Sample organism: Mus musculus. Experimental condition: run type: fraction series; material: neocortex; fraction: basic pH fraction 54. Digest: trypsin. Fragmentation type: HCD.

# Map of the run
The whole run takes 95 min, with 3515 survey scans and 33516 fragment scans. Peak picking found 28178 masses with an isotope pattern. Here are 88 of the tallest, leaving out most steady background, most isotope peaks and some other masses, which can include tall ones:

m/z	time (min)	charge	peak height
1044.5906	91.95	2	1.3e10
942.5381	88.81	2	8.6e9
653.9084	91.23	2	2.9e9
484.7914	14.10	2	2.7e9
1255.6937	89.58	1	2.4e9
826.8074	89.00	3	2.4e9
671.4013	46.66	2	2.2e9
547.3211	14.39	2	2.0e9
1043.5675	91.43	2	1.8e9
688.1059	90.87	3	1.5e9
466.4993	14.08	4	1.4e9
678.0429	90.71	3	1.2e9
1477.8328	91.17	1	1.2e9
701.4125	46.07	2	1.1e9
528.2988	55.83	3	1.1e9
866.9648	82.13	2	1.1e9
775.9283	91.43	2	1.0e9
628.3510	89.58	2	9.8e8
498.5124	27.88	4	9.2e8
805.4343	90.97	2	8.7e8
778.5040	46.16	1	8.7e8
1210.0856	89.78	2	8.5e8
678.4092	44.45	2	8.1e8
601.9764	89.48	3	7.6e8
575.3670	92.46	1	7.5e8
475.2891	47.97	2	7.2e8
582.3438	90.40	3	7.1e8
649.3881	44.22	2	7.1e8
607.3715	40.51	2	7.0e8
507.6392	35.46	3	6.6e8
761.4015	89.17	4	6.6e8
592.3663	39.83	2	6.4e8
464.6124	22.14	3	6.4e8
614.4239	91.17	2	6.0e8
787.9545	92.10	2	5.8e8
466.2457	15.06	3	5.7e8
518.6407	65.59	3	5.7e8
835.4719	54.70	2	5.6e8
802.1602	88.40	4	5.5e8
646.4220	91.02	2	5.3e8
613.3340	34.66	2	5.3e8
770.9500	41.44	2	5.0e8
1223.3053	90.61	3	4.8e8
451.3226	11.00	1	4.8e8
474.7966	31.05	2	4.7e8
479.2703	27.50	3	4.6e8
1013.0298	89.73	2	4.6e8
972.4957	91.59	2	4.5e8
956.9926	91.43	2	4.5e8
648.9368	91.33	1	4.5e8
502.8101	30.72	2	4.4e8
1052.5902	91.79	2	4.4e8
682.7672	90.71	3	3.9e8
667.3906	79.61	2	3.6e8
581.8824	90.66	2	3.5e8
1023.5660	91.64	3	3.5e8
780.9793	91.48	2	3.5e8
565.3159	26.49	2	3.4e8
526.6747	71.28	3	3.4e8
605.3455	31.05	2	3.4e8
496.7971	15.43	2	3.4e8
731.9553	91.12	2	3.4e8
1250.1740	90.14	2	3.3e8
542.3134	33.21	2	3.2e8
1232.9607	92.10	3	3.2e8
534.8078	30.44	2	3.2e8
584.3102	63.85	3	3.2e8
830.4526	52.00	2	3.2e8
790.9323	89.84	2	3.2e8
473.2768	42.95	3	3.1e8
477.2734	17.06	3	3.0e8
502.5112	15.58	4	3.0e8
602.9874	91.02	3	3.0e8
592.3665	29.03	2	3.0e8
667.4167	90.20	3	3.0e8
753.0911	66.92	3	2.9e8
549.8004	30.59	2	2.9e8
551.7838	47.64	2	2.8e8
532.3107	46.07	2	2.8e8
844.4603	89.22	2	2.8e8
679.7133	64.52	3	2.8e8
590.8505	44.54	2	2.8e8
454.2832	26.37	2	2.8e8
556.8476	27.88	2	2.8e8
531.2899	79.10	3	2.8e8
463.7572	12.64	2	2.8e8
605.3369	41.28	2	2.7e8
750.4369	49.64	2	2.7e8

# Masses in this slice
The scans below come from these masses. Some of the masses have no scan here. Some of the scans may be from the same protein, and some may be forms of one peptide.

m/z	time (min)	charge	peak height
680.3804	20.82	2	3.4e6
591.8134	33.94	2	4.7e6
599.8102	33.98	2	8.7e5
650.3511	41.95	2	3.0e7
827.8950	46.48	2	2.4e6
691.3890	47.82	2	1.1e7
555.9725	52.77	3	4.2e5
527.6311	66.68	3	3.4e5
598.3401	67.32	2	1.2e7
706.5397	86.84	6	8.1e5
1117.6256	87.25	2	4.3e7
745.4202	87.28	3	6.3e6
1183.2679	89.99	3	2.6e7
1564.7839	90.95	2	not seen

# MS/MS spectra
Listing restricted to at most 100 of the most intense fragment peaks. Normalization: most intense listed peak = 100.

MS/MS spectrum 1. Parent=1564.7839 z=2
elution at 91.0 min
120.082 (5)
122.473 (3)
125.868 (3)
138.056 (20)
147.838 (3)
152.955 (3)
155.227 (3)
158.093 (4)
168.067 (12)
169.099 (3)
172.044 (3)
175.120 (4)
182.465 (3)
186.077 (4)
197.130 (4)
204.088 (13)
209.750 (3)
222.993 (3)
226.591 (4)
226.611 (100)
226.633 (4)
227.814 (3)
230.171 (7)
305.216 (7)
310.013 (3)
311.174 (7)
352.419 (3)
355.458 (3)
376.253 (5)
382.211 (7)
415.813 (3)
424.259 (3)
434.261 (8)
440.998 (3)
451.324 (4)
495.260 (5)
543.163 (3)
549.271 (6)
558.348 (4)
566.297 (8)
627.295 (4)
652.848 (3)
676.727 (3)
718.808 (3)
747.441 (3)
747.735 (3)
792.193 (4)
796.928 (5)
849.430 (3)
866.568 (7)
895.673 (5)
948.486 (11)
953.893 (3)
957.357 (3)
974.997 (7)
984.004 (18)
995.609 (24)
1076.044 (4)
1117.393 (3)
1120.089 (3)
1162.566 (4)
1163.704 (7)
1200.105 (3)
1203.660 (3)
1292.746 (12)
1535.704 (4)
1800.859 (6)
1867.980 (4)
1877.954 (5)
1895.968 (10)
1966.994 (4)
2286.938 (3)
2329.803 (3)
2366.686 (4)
Putative IDs:
- (tmtpro)-EK(tmtpro)EPAEGNESSEAPSPVNAMNSFV | 90%
Peak labels:
1162.566 → y_11
434.261 → b_1
866.568 → b_2
995.609 → b_3
1163.704 → b_5
1292.746 → b_6
1895.968 → b_12
948.486 → b_12^2+
1966.994 → b_13
984.004 → b_13^2+
1076.044 → b_15^2+
1877.954 → b_12-18
974.997 → b_13-18^2+
1867.980 → a_12
311.174 → int(PVN)
382.211 → int(PVNA)
495.260 → int(PSPVN)
566.297 → int(PSPVNA)
627.295 → int(PVNAMN)
120.082 → imm F
305.216 → intact tag

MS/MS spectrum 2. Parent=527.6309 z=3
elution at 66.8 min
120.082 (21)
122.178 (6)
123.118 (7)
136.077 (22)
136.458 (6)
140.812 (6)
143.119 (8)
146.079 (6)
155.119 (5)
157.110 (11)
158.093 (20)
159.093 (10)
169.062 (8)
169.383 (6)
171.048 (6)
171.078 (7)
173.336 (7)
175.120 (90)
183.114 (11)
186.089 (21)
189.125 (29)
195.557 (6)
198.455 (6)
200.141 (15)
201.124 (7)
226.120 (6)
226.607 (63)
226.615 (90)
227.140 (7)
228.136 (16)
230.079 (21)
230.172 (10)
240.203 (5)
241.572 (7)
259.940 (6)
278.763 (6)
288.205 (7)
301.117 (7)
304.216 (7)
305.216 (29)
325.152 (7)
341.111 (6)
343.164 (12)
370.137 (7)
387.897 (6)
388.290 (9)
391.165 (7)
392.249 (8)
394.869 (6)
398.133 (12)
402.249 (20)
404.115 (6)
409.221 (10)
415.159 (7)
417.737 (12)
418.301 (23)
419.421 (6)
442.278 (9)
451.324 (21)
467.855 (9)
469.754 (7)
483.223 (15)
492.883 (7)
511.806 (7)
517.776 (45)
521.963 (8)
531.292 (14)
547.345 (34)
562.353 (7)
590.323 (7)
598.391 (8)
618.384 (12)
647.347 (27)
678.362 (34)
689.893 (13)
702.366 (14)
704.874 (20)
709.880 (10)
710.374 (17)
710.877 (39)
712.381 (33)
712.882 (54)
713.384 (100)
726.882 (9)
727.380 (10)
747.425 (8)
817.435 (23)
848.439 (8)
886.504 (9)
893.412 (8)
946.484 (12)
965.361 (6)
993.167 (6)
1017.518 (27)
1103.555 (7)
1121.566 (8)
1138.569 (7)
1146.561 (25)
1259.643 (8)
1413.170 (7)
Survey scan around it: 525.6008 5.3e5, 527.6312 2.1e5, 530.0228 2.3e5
Putative IDs:
- (tmtpro)-LEAERFENLR | 99%
Peak labels:
175.120 → y_1
288.205 → y_2
402.249 → y_3
531.292 → y_4
678.362 → y_5
417.737 → y_6^2+
517.776 → y_8^2+
418.301 → b_1
547.345 → b_2
618.384 → b_3
747.425 → b_4
590.323 → b_7^2+
647.347 → b_8^2+
157.110 → y_1-18
158.093 → y_1-17
817.435 → y_6-17
409.221 → y_6-17^2+
946.484 → y_7-17
1017.518 → y_8-17
1146.561 → y_9-17
886.504 → b_5-17
391.165 → int(FEN)
120.082 → imm F
305.216 → intact tag

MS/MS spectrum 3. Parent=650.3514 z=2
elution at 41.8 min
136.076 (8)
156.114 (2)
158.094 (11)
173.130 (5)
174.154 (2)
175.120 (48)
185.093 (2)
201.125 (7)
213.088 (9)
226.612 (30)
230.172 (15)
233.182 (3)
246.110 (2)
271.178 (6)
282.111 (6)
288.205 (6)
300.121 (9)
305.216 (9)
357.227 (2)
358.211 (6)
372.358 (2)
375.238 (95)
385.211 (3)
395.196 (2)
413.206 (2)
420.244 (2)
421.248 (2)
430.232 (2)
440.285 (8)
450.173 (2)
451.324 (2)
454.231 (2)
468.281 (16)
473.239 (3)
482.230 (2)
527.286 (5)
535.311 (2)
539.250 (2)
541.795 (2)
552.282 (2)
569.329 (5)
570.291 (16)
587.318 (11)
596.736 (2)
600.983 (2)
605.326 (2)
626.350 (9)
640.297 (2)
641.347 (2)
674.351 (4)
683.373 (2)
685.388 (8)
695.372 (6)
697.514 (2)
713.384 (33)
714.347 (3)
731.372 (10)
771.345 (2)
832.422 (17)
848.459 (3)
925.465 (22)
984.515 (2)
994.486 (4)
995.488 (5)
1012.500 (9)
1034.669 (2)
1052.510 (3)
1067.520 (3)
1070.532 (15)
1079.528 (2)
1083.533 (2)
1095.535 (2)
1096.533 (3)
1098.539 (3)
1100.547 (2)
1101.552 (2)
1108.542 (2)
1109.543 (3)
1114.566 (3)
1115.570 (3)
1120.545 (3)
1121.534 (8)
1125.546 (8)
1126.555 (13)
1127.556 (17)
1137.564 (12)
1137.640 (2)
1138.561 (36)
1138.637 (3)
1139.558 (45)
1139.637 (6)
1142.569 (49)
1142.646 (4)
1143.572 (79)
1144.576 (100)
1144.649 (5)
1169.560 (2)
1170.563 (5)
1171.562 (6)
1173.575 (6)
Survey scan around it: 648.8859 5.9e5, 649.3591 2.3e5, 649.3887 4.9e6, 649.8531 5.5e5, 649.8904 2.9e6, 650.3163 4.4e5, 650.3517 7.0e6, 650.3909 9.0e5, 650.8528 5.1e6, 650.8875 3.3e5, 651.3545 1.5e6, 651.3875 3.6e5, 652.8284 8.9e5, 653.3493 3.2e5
Putative IDs:
- (tmtpro)-YTGSPDSLR | 99%
Peak labels:
175.120 → y_1
288.205 → y_2
375.238 → y_3
587.318 → y_5
674.351 → y_6
731.372 → y_7
832.422 → y_8
468.281 → b_1
569.329 → b_2
626.350 → b_3
713.384 → b_4
925.465 → b_6
1012.500 → b_7
158.094 → y_1-17
271.178 → y_2-17
357.227 → y_3-18
358.211 → y_3-17
473.239 → y_4-17
570.291 → y_5-17
714.347 → y_7-17
695.372 → b_4-18
994.486 → b_7-18
440.285 → a_1
685.388 → a_4
641.347 → prec-18^2+
246.110 → int(TGS)
282.111 → int(SPD-18)
300.121 → int(SPD)
413.206 → int(PDSL)
136.076 → imm Y
305.216 → intact tag

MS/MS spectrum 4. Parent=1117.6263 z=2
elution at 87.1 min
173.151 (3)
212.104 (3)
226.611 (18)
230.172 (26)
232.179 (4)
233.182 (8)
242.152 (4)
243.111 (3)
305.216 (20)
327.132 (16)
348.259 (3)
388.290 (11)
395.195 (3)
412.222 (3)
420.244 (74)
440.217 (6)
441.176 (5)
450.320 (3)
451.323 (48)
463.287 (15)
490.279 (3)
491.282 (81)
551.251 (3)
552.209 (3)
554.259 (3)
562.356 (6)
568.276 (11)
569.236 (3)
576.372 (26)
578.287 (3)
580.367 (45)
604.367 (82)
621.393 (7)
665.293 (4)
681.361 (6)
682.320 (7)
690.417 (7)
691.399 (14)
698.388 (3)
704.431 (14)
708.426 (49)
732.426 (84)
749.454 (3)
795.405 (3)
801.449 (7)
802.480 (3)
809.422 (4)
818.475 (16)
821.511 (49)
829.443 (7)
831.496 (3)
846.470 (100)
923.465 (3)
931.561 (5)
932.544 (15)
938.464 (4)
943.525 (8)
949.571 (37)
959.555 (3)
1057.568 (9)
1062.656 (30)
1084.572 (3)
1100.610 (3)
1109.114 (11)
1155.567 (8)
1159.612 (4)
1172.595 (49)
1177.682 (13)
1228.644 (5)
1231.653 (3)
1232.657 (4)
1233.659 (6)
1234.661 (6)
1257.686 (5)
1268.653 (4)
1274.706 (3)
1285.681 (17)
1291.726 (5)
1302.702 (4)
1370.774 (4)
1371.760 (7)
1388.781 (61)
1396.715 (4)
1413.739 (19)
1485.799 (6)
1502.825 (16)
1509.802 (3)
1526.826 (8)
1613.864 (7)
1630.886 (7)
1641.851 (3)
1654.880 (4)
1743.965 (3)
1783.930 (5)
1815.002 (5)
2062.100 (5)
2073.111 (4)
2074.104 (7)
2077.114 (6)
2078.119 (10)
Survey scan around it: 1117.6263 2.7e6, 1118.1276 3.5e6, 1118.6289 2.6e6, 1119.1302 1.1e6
Putative IDs:
- (tmtpro)-DAIQNPNDIQLQEK(tmtpro) | 99%
Peak labels:
451.323 → y_1
580.367 → y_2
708.426 → y_3
821.511 → y_4
949.571 → y_5
1062.656 → y_6
1177.682 → y_7
1291.726 → y_8
1388.781 → y_9
1502.825 → y_10
1630.886 → y_11
1743.965 → y_12
1815.002 → y_13
420.244 → b_1
491.282 → b_2
604.367 → b_3
732.426 → b_4
846.470 → b_5
943.525 → b_6
1057.568 → b_7
1172.595 → b_8
1285.681 → b_9
1413.739 → b_10
1526.826 → b_11
1654.880 → b_12
1783.930 → b_13
562.356 → y_2-18
690.417 → y_3-18
691.399 → y_3-17
931.561 → y_5-18
932.544 → y_5-17
1274.706 → y_8-17
1370.774 → y_9-18
1371.760 → y_9-17
1485.799 → y_10-17
1613.864 → y_11-17
829.443 → b_5-17
1155.567 → b_8-17
1268.653 → b_9-17
1396.715 → b_10-17
1509.802 → b_11-17
463.287 → a_2
576.372 → a_3
704.431 → a_4
818.475 → a_5
1257.686 → a_9
1109.114 → prec-17^2+
212.104 → int(NP)
242.152 → int(IQ)
243.111 → int(QN)
327.132 → int(PND)
440.217 → int(PNDI)
441.176 → int(NPND)
568.276 → int(PNDIQ)
681.361 → int(PNDIQL)
305.216 → intact tag

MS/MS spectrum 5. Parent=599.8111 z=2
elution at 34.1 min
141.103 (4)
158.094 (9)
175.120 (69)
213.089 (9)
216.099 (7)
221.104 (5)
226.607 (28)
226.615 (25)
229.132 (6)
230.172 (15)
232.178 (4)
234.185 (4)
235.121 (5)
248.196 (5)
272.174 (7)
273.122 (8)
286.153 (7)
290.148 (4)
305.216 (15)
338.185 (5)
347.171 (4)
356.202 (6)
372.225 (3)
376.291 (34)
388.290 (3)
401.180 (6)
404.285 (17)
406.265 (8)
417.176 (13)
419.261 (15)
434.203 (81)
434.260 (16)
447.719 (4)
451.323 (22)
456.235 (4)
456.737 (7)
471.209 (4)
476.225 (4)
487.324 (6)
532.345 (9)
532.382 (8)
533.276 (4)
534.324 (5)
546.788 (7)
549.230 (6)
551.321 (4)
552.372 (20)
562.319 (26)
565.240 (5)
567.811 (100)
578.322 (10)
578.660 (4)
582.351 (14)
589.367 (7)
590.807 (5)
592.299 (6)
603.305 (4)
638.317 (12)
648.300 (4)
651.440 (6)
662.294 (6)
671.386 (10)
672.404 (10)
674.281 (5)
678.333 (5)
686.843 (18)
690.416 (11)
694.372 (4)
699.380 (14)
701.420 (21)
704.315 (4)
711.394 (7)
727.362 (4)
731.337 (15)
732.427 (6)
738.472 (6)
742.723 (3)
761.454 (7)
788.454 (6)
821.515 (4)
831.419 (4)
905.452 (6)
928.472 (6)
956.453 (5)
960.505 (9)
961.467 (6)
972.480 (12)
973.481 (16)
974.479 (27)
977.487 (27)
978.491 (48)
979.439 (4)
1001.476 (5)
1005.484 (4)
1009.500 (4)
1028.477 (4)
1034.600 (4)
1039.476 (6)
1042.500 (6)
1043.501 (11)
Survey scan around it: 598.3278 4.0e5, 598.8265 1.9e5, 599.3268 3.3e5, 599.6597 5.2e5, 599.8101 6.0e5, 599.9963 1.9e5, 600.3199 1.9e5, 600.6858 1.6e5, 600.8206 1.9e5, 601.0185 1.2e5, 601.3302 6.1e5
Putative IDs:
- (tmtpro)-VM(ox)VDSGDR | 99%
Peak labels:
175.120 → y_1
290.148 → y_2
347.171 → y_3
434.203 → y_4
549.230 → y_5
648.300 → y_6
404.285 → b_1
551.321 → b_2
158.094 → y_1-17
273.122 → y_2-17
417.176 → y_4-17
731.337 → y_7-64
487.324 → b_2-64
701.420 → b_4-64
788.454 → b_5-64
960.505 → b_7-64
376.291 → a_1
567.811 → prec-64^2+
590.807 → prec-18^2+
305.216 → intact tag

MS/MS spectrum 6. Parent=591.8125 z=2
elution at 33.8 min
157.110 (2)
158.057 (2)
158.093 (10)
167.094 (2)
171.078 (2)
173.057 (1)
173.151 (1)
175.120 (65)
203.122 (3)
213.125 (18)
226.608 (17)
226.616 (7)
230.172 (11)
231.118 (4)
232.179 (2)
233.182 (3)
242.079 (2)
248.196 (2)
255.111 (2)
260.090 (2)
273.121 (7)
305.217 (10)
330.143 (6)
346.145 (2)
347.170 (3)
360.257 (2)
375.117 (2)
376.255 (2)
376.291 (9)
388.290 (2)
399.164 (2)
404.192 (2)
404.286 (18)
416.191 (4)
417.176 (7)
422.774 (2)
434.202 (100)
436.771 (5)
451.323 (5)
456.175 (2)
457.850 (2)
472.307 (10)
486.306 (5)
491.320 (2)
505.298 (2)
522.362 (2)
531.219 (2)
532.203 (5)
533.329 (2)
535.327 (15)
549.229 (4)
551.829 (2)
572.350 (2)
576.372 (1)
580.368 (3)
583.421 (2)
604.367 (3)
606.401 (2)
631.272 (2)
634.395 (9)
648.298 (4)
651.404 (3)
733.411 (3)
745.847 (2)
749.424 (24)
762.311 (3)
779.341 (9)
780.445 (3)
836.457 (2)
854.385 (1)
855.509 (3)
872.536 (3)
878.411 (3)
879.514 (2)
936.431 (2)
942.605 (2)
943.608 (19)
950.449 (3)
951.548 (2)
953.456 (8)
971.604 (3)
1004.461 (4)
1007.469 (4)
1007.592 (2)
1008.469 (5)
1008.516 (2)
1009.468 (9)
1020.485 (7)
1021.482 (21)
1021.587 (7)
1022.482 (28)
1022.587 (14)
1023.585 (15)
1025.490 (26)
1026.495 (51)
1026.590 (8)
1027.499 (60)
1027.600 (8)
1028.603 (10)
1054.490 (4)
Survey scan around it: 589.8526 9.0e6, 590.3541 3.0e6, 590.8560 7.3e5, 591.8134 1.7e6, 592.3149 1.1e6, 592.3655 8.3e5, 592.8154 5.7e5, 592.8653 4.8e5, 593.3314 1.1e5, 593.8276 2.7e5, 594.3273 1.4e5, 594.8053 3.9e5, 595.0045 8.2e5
Compared with scan 5, the neutral mass is about 16.00 Da lighter. The peaks in common include that scan's b_1, y_1, y_3, y_4, y_5 and y_6. Shifted by that mass: scan 5's b_2 to 535.327.
Putative IDs:
- (tmtpro)-VMVDSGDR | 99%
Peak labels:
175.120 → y_1
347.170 → y_3
434.202 → y_4
549.229 → y_5
648.298 → y_6
779.341 → y_7
404.286 → b_1
535.327 → b_2
634.395 → b_3
749.424 → b_4
836.457 → b_5
157.110 → y_1-18
158.093 → y_1-17
273.121 → y_2-17
330.143 → y_3-17
416.191 → y_4-18
417.176 → y_4-17
531.219 → y_5-18
532.203 → y_5-17
631.272 → y_6-17
762.311 → y_7-17
376.291 → a_1
606.401 → a_3
242.079 → int(DSG-18)
260.090 → int(DSG)
346.145 → int(MVD)
375.117 → int(DSGD)
305.217 → intact tag

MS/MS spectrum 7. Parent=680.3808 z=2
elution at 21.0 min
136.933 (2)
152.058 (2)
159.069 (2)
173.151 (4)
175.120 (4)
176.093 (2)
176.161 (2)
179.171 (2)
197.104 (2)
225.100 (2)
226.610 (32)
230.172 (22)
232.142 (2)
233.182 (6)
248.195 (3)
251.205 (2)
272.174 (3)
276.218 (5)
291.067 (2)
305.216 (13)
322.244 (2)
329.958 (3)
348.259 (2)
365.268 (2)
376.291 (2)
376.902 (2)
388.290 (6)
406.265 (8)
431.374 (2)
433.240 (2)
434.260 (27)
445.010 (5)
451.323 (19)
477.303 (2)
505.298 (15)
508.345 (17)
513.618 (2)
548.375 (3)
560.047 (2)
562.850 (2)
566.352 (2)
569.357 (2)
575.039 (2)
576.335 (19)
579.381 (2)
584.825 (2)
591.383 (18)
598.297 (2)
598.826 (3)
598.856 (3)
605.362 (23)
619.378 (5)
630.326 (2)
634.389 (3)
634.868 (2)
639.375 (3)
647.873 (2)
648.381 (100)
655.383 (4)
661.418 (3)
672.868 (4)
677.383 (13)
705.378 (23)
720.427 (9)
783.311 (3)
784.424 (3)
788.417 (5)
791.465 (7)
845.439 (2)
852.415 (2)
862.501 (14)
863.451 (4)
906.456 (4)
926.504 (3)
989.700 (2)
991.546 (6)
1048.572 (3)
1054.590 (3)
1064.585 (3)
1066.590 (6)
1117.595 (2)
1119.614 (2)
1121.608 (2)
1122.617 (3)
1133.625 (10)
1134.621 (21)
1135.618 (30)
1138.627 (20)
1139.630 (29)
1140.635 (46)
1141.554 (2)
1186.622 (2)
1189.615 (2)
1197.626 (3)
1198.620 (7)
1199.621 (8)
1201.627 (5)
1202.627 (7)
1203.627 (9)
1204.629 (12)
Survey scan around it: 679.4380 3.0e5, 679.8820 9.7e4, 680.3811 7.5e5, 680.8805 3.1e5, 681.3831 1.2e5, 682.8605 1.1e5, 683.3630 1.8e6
Putative IDs:
- (tmtpro)-EAAEM(ox)GK(tmtpro) | 99%
Peak labels:
451.323 → y_1
508.345 → y_2
655.383 → y_3
784.424 → y_4
926.504 → y_6
434.260 → b_1
505.298 → b_2
576.335 → b_3
705.378 → b_4
852.415 → b_5
591.383 → y_3-64
720.427 → y_4-64
791.465 → y_5-64
862.501 → y_6-64
788.417 → b_5-64
845.439 → b_6-64
406.265 → a_1
477.303 → a_2
677.383 → a_4
648.381 → prec-64^2+
305.216 → intact tag

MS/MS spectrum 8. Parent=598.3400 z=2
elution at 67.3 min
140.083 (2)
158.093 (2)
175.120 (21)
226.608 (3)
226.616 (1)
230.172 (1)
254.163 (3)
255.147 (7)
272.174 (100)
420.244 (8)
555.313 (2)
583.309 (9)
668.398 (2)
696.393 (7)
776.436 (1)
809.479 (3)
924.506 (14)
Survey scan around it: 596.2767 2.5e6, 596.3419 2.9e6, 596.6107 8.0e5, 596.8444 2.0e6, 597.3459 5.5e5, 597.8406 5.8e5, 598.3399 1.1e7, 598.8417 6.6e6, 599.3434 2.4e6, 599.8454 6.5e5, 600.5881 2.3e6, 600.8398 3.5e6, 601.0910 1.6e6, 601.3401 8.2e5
Putative IDs:
- (tmtpro)-DYIIDPR | 99%
Peak labels:
175.120 → y_1
272.174 → y_2
776.436 → y_6
420.244 → b_1
583.309 → b_2
696.393 → b_3
809.479 → b_4
924.506 → b_5
158.093 → y_1-17
254.163 → y_2-18
255.147 → y_2-17
555.313 → a_2
668.398 → a_3

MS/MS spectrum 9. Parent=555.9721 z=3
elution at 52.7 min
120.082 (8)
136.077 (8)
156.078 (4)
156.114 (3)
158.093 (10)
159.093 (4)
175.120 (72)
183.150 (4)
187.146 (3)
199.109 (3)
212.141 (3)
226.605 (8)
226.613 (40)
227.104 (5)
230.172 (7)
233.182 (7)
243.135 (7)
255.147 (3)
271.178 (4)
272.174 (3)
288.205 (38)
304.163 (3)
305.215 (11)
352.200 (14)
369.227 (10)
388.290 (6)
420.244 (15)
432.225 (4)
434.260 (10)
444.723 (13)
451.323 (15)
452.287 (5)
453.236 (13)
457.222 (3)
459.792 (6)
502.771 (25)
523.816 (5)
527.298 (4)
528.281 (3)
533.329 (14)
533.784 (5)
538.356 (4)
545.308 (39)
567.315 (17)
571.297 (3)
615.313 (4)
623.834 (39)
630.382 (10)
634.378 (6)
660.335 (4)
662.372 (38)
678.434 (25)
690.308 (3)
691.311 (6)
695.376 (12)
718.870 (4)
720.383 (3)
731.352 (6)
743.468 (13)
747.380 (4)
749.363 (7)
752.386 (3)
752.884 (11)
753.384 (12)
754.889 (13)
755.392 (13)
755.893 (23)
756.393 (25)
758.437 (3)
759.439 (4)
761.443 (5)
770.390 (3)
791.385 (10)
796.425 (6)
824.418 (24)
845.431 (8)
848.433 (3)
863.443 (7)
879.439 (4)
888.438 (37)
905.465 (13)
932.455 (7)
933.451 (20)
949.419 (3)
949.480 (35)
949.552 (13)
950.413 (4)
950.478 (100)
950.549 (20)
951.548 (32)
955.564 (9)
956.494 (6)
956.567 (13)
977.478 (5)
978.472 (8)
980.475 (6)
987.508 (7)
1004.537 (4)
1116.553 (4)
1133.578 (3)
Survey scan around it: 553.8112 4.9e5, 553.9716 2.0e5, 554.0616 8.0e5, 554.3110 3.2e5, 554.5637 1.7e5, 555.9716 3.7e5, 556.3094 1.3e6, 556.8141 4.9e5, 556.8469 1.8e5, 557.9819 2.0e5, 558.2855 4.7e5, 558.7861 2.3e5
Putative IDs:
- (tmtpro)-DLEVPGYRQER | 99%
Peak labels:
175.120 → y_1
304.163 → y_2
432.225 → y_3
905.465 → y_7
453.236 → y_7^2+
1004.537 → y_8
502.771 → y_8^2+
1133.578 → y_9
623.834 → y_10^2+
420.244 → b_1
533.329 → b_2
662.372 → b_3
761.443 → b_4
158.093 → y_1-17
571.297 → y_4-17
791.385 → y_6-17
888.438 → y_7-17
444.723 → y_7-17^2+
987.508 → y_8-17
1116.553 → y_9-17
634.378 → a_3
731.352 → int(PGYRQE)
136.077 → imm Y
305.215 → intact tag
Looks chimeric with: (tmtpro)-EPVLPPR/2 at m/z 556.35, with y_2 272.174, y_3 369.227, b_3 630.382, y_6 678.434, b_4 743.468

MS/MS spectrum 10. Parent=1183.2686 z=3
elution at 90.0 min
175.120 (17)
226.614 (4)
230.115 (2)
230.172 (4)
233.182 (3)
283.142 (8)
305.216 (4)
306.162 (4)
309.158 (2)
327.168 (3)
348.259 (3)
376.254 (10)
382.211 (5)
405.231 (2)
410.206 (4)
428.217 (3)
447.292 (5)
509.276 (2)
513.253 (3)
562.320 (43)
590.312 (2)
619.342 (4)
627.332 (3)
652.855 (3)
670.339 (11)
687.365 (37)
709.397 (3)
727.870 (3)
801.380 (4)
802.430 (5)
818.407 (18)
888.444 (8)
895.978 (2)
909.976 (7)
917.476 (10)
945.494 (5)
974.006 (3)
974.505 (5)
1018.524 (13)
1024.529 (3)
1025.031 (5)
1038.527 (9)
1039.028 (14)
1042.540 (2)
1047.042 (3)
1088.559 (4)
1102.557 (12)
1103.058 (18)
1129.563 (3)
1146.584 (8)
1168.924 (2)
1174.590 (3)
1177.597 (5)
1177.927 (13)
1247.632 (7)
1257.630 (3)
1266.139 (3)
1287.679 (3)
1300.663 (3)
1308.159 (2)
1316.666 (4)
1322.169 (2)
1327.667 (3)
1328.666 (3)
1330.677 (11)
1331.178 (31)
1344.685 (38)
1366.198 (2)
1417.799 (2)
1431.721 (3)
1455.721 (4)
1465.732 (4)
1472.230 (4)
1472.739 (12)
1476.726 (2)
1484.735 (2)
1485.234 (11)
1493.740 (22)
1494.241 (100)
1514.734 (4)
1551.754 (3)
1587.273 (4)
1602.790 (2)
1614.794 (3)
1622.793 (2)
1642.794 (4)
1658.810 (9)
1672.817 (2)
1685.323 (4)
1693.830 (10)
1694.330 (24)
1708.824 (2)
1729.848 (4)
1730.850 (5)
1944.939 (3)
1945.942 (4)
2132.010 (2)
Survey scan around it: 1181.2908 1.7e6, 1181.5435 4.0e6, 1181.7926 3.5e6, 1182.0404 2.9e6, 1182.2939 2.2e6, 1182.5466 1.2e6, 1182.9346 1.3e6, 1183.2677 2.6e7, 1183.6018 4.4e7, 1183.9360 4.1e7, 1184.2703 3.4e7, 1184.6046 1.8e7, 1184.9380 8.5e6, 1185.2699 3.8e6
Putative IDs:
- (tmtpro)-AADGPGDRFIIGESQAGEQPTQTVMPGQVMR | 99%
Peak labels:
175.120 → y_1
306.162 → y_2
405.231 → y_3
590.312 → y_5
687.365 → y_6
818.407 → y_7
917.476 → y_8
1018.524 → y_9
1146.584 → y_10
1247.632 → y_11
1344.685 → y_12
1472.739 → y_13
1658.810 → y_15
1729.848 → y_16
1944.939 → y_18
1330.677 → y_24^2+
1493.740 → y_28^2+
376.254 → b_1
447.292 → b_2
562.320 → b_3
619.342 → b_4
888.444 → b_7
652.855 → b_10^2+
709.397 → b_11^2+
802.430 → b_13^2+
909.976 → b_15^2+
945.494 → b_16^2+
974.006 → b_17^2+
1038.527 → b_18^2+
1102.557 → b_19^2+
670.339 → y_6-17
801.380 → y_7-17
1129.563 → y_10-17
1327.667 → y_12-17
1455.721 → y_13-17
727.870 → y_13-18^2+
1322.169 → y_24-17^2+
1484.735 → y_28-18^2+
1485.234 → y_28-17^2+
1174.590 → b_9-17
1287.679 → b_10-17
348.259 → a_1
1177.597 → prec-17^3+
230.115 → int(TQ)
283.142 → int(PGQ)
309.158 → int(QPT-18)
327.168 → int(QPT)
382.211 → int(PGQV)
428.217 → int(PTQT)
513.253 → int(PGQVM)
305.216 → intact tag
974.505 → b_17^2+ 13C
1039.028 → b_18^2+ 13C
1103.058 → b_19^2+ 13C
1177.927 → prec-17^3+ 13C
1328.666 → y_12-17 13C
1331.178 → y_24^2+ 13C
1730.850 → y_16 13C
1945.942 → y_18 13C

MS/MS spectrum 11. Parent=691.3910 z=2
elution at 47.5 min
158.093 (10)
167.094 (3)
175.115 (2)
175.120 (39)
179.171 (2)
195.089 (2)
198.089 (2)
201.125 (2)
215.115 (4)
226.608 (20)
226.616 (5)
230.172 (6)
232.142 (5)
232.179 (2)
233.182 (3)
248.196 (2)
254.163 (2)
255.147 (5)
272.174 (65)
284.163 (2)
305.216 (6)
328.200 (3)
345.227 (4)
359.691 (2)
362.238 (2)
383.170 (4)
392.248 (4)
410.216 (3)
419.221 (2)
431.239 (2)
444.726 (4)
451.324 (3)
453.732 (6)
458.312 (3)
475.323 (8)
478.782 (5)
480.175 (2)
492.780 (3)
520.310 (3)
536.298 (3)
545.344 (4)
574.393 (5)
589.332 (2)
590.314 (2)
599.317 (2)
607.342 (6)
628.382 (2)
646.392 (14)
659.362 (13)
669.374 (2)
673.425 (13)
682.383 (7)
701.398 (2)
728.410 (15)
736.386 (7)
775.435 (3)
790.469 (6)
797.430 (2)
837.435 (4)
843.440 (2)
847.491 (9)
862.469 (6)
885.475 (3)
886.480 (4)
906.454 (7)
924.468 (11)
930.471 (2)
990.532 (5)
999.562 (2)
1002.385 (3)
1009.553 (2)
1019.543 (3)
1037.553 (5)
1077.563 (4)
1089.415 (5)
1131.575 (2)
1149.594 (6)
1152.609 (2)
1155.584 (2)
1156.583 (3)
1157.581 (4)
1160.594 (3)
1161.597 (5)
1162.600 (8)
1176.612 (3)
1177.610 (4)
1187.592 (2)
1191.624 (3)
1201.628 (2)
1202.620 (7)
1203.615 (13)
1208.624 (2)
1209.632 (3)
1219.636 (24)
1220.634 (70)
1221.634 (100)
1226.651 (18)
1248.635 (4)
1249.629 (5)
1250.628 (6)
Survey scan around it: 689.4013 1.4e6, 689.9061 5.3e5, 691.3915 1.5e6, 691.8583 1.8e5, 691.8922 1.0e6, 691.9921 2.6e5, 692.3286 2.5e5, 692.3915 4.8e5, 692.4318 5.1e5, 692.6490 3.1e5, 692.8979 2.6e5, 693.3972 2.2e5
Putative IDs:
- (tmtpro)-SQSETSLLGR | 99%
Peak labels:
175.120 → y_1
232.142 → y_2
345.227 → y_3
458.312 → y_4
545.344 → y_5
646.392 → y_6
775.435 → y_7
862.469 → y_8
990.532 → y_9
392.248 → b_1
520.310 → b_2
607.342 → b_3
736.386 → b_4
837.435 → b_5
924.468 → b_6
1037.553 → b_7
158.093 → y_1-17
215.115 → y_2-17
328.200 → y_3-17
628.382 → y_6-18
589.332 → b_3-18
590.314 → b_3-17
906.454 → b_6-18
1019.543 → b_7-18
1009.553 → a_7
682.383 → prec-18^2+
305.216 → intact tag

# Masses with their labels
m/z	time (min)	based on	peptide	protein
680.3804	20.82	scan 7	(tmtpro)-EAAEM(ox)GK(tmtpro)	Eef1a1 (or a close relative)
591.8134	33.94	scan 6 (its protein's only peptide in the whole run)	(tmtpro)-VMVDSGDR	Ralgapb (rests on one peptide)
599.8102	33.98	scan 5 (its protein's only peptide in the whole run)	(tmtpro)-VM(ox)VDSGDR	Ralgapb (rests on one peptide)
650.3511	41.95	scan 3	(tmtpro)-YTGSPDSLR	Plxna4 (or a close relative)
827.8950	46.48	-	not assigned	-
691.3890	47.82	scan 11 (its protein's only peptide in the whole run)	(tmtpro)-SQSETSLLGR	Dact3 (rests on one peptide)
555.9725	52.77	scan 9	(tmtpro)-DLEVPGYRQER	Plxna4
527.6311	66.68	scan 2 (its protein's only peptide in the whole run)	(tmtpro)-LEAERFENLR	Sars1 (rests on one peptide)
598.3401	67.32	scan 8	(tmtpro)-DYIIDPR	Nrcam
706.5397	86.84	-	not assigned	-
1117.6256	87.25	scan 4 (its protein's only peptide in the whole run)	(tmtpro)-DAIQNPNDIQLQEK(tmtpro)	Cyria (rests on one peptide)
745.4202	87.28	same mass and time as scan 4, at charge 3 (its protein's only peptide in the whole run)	(tmtpro)-DAIQNPNDIQLQEK(tmtpro)	Cyria (rests on one peptide)
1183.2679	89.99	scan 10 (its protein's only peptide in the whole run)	(tmtpro)-AADGPGDRFIIGESQAGEQPTQTVMPGQVMR	Gphn (rests on one peptide)
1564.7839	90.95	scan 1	(tmtpro)-EK(tmtpro)EPAEGNESSEAPSPVNAMNSFV	Nrcam

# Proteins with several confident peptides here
- Scans 1 and 8: 2 peptides of Neuronal cell adhesion molecule (Nrcam, Q810U4). These scans cover residues 49-55 and 1233-1256 of its 1256 residues.
- Scans 3 and 9: 2 peptides of Plexin-A4 (Plxna4, Q80UG2). These scans cover residues 1336-1346 and 1626-1634 of its 1893 residues. 1 of the peptides could also come from a close relative.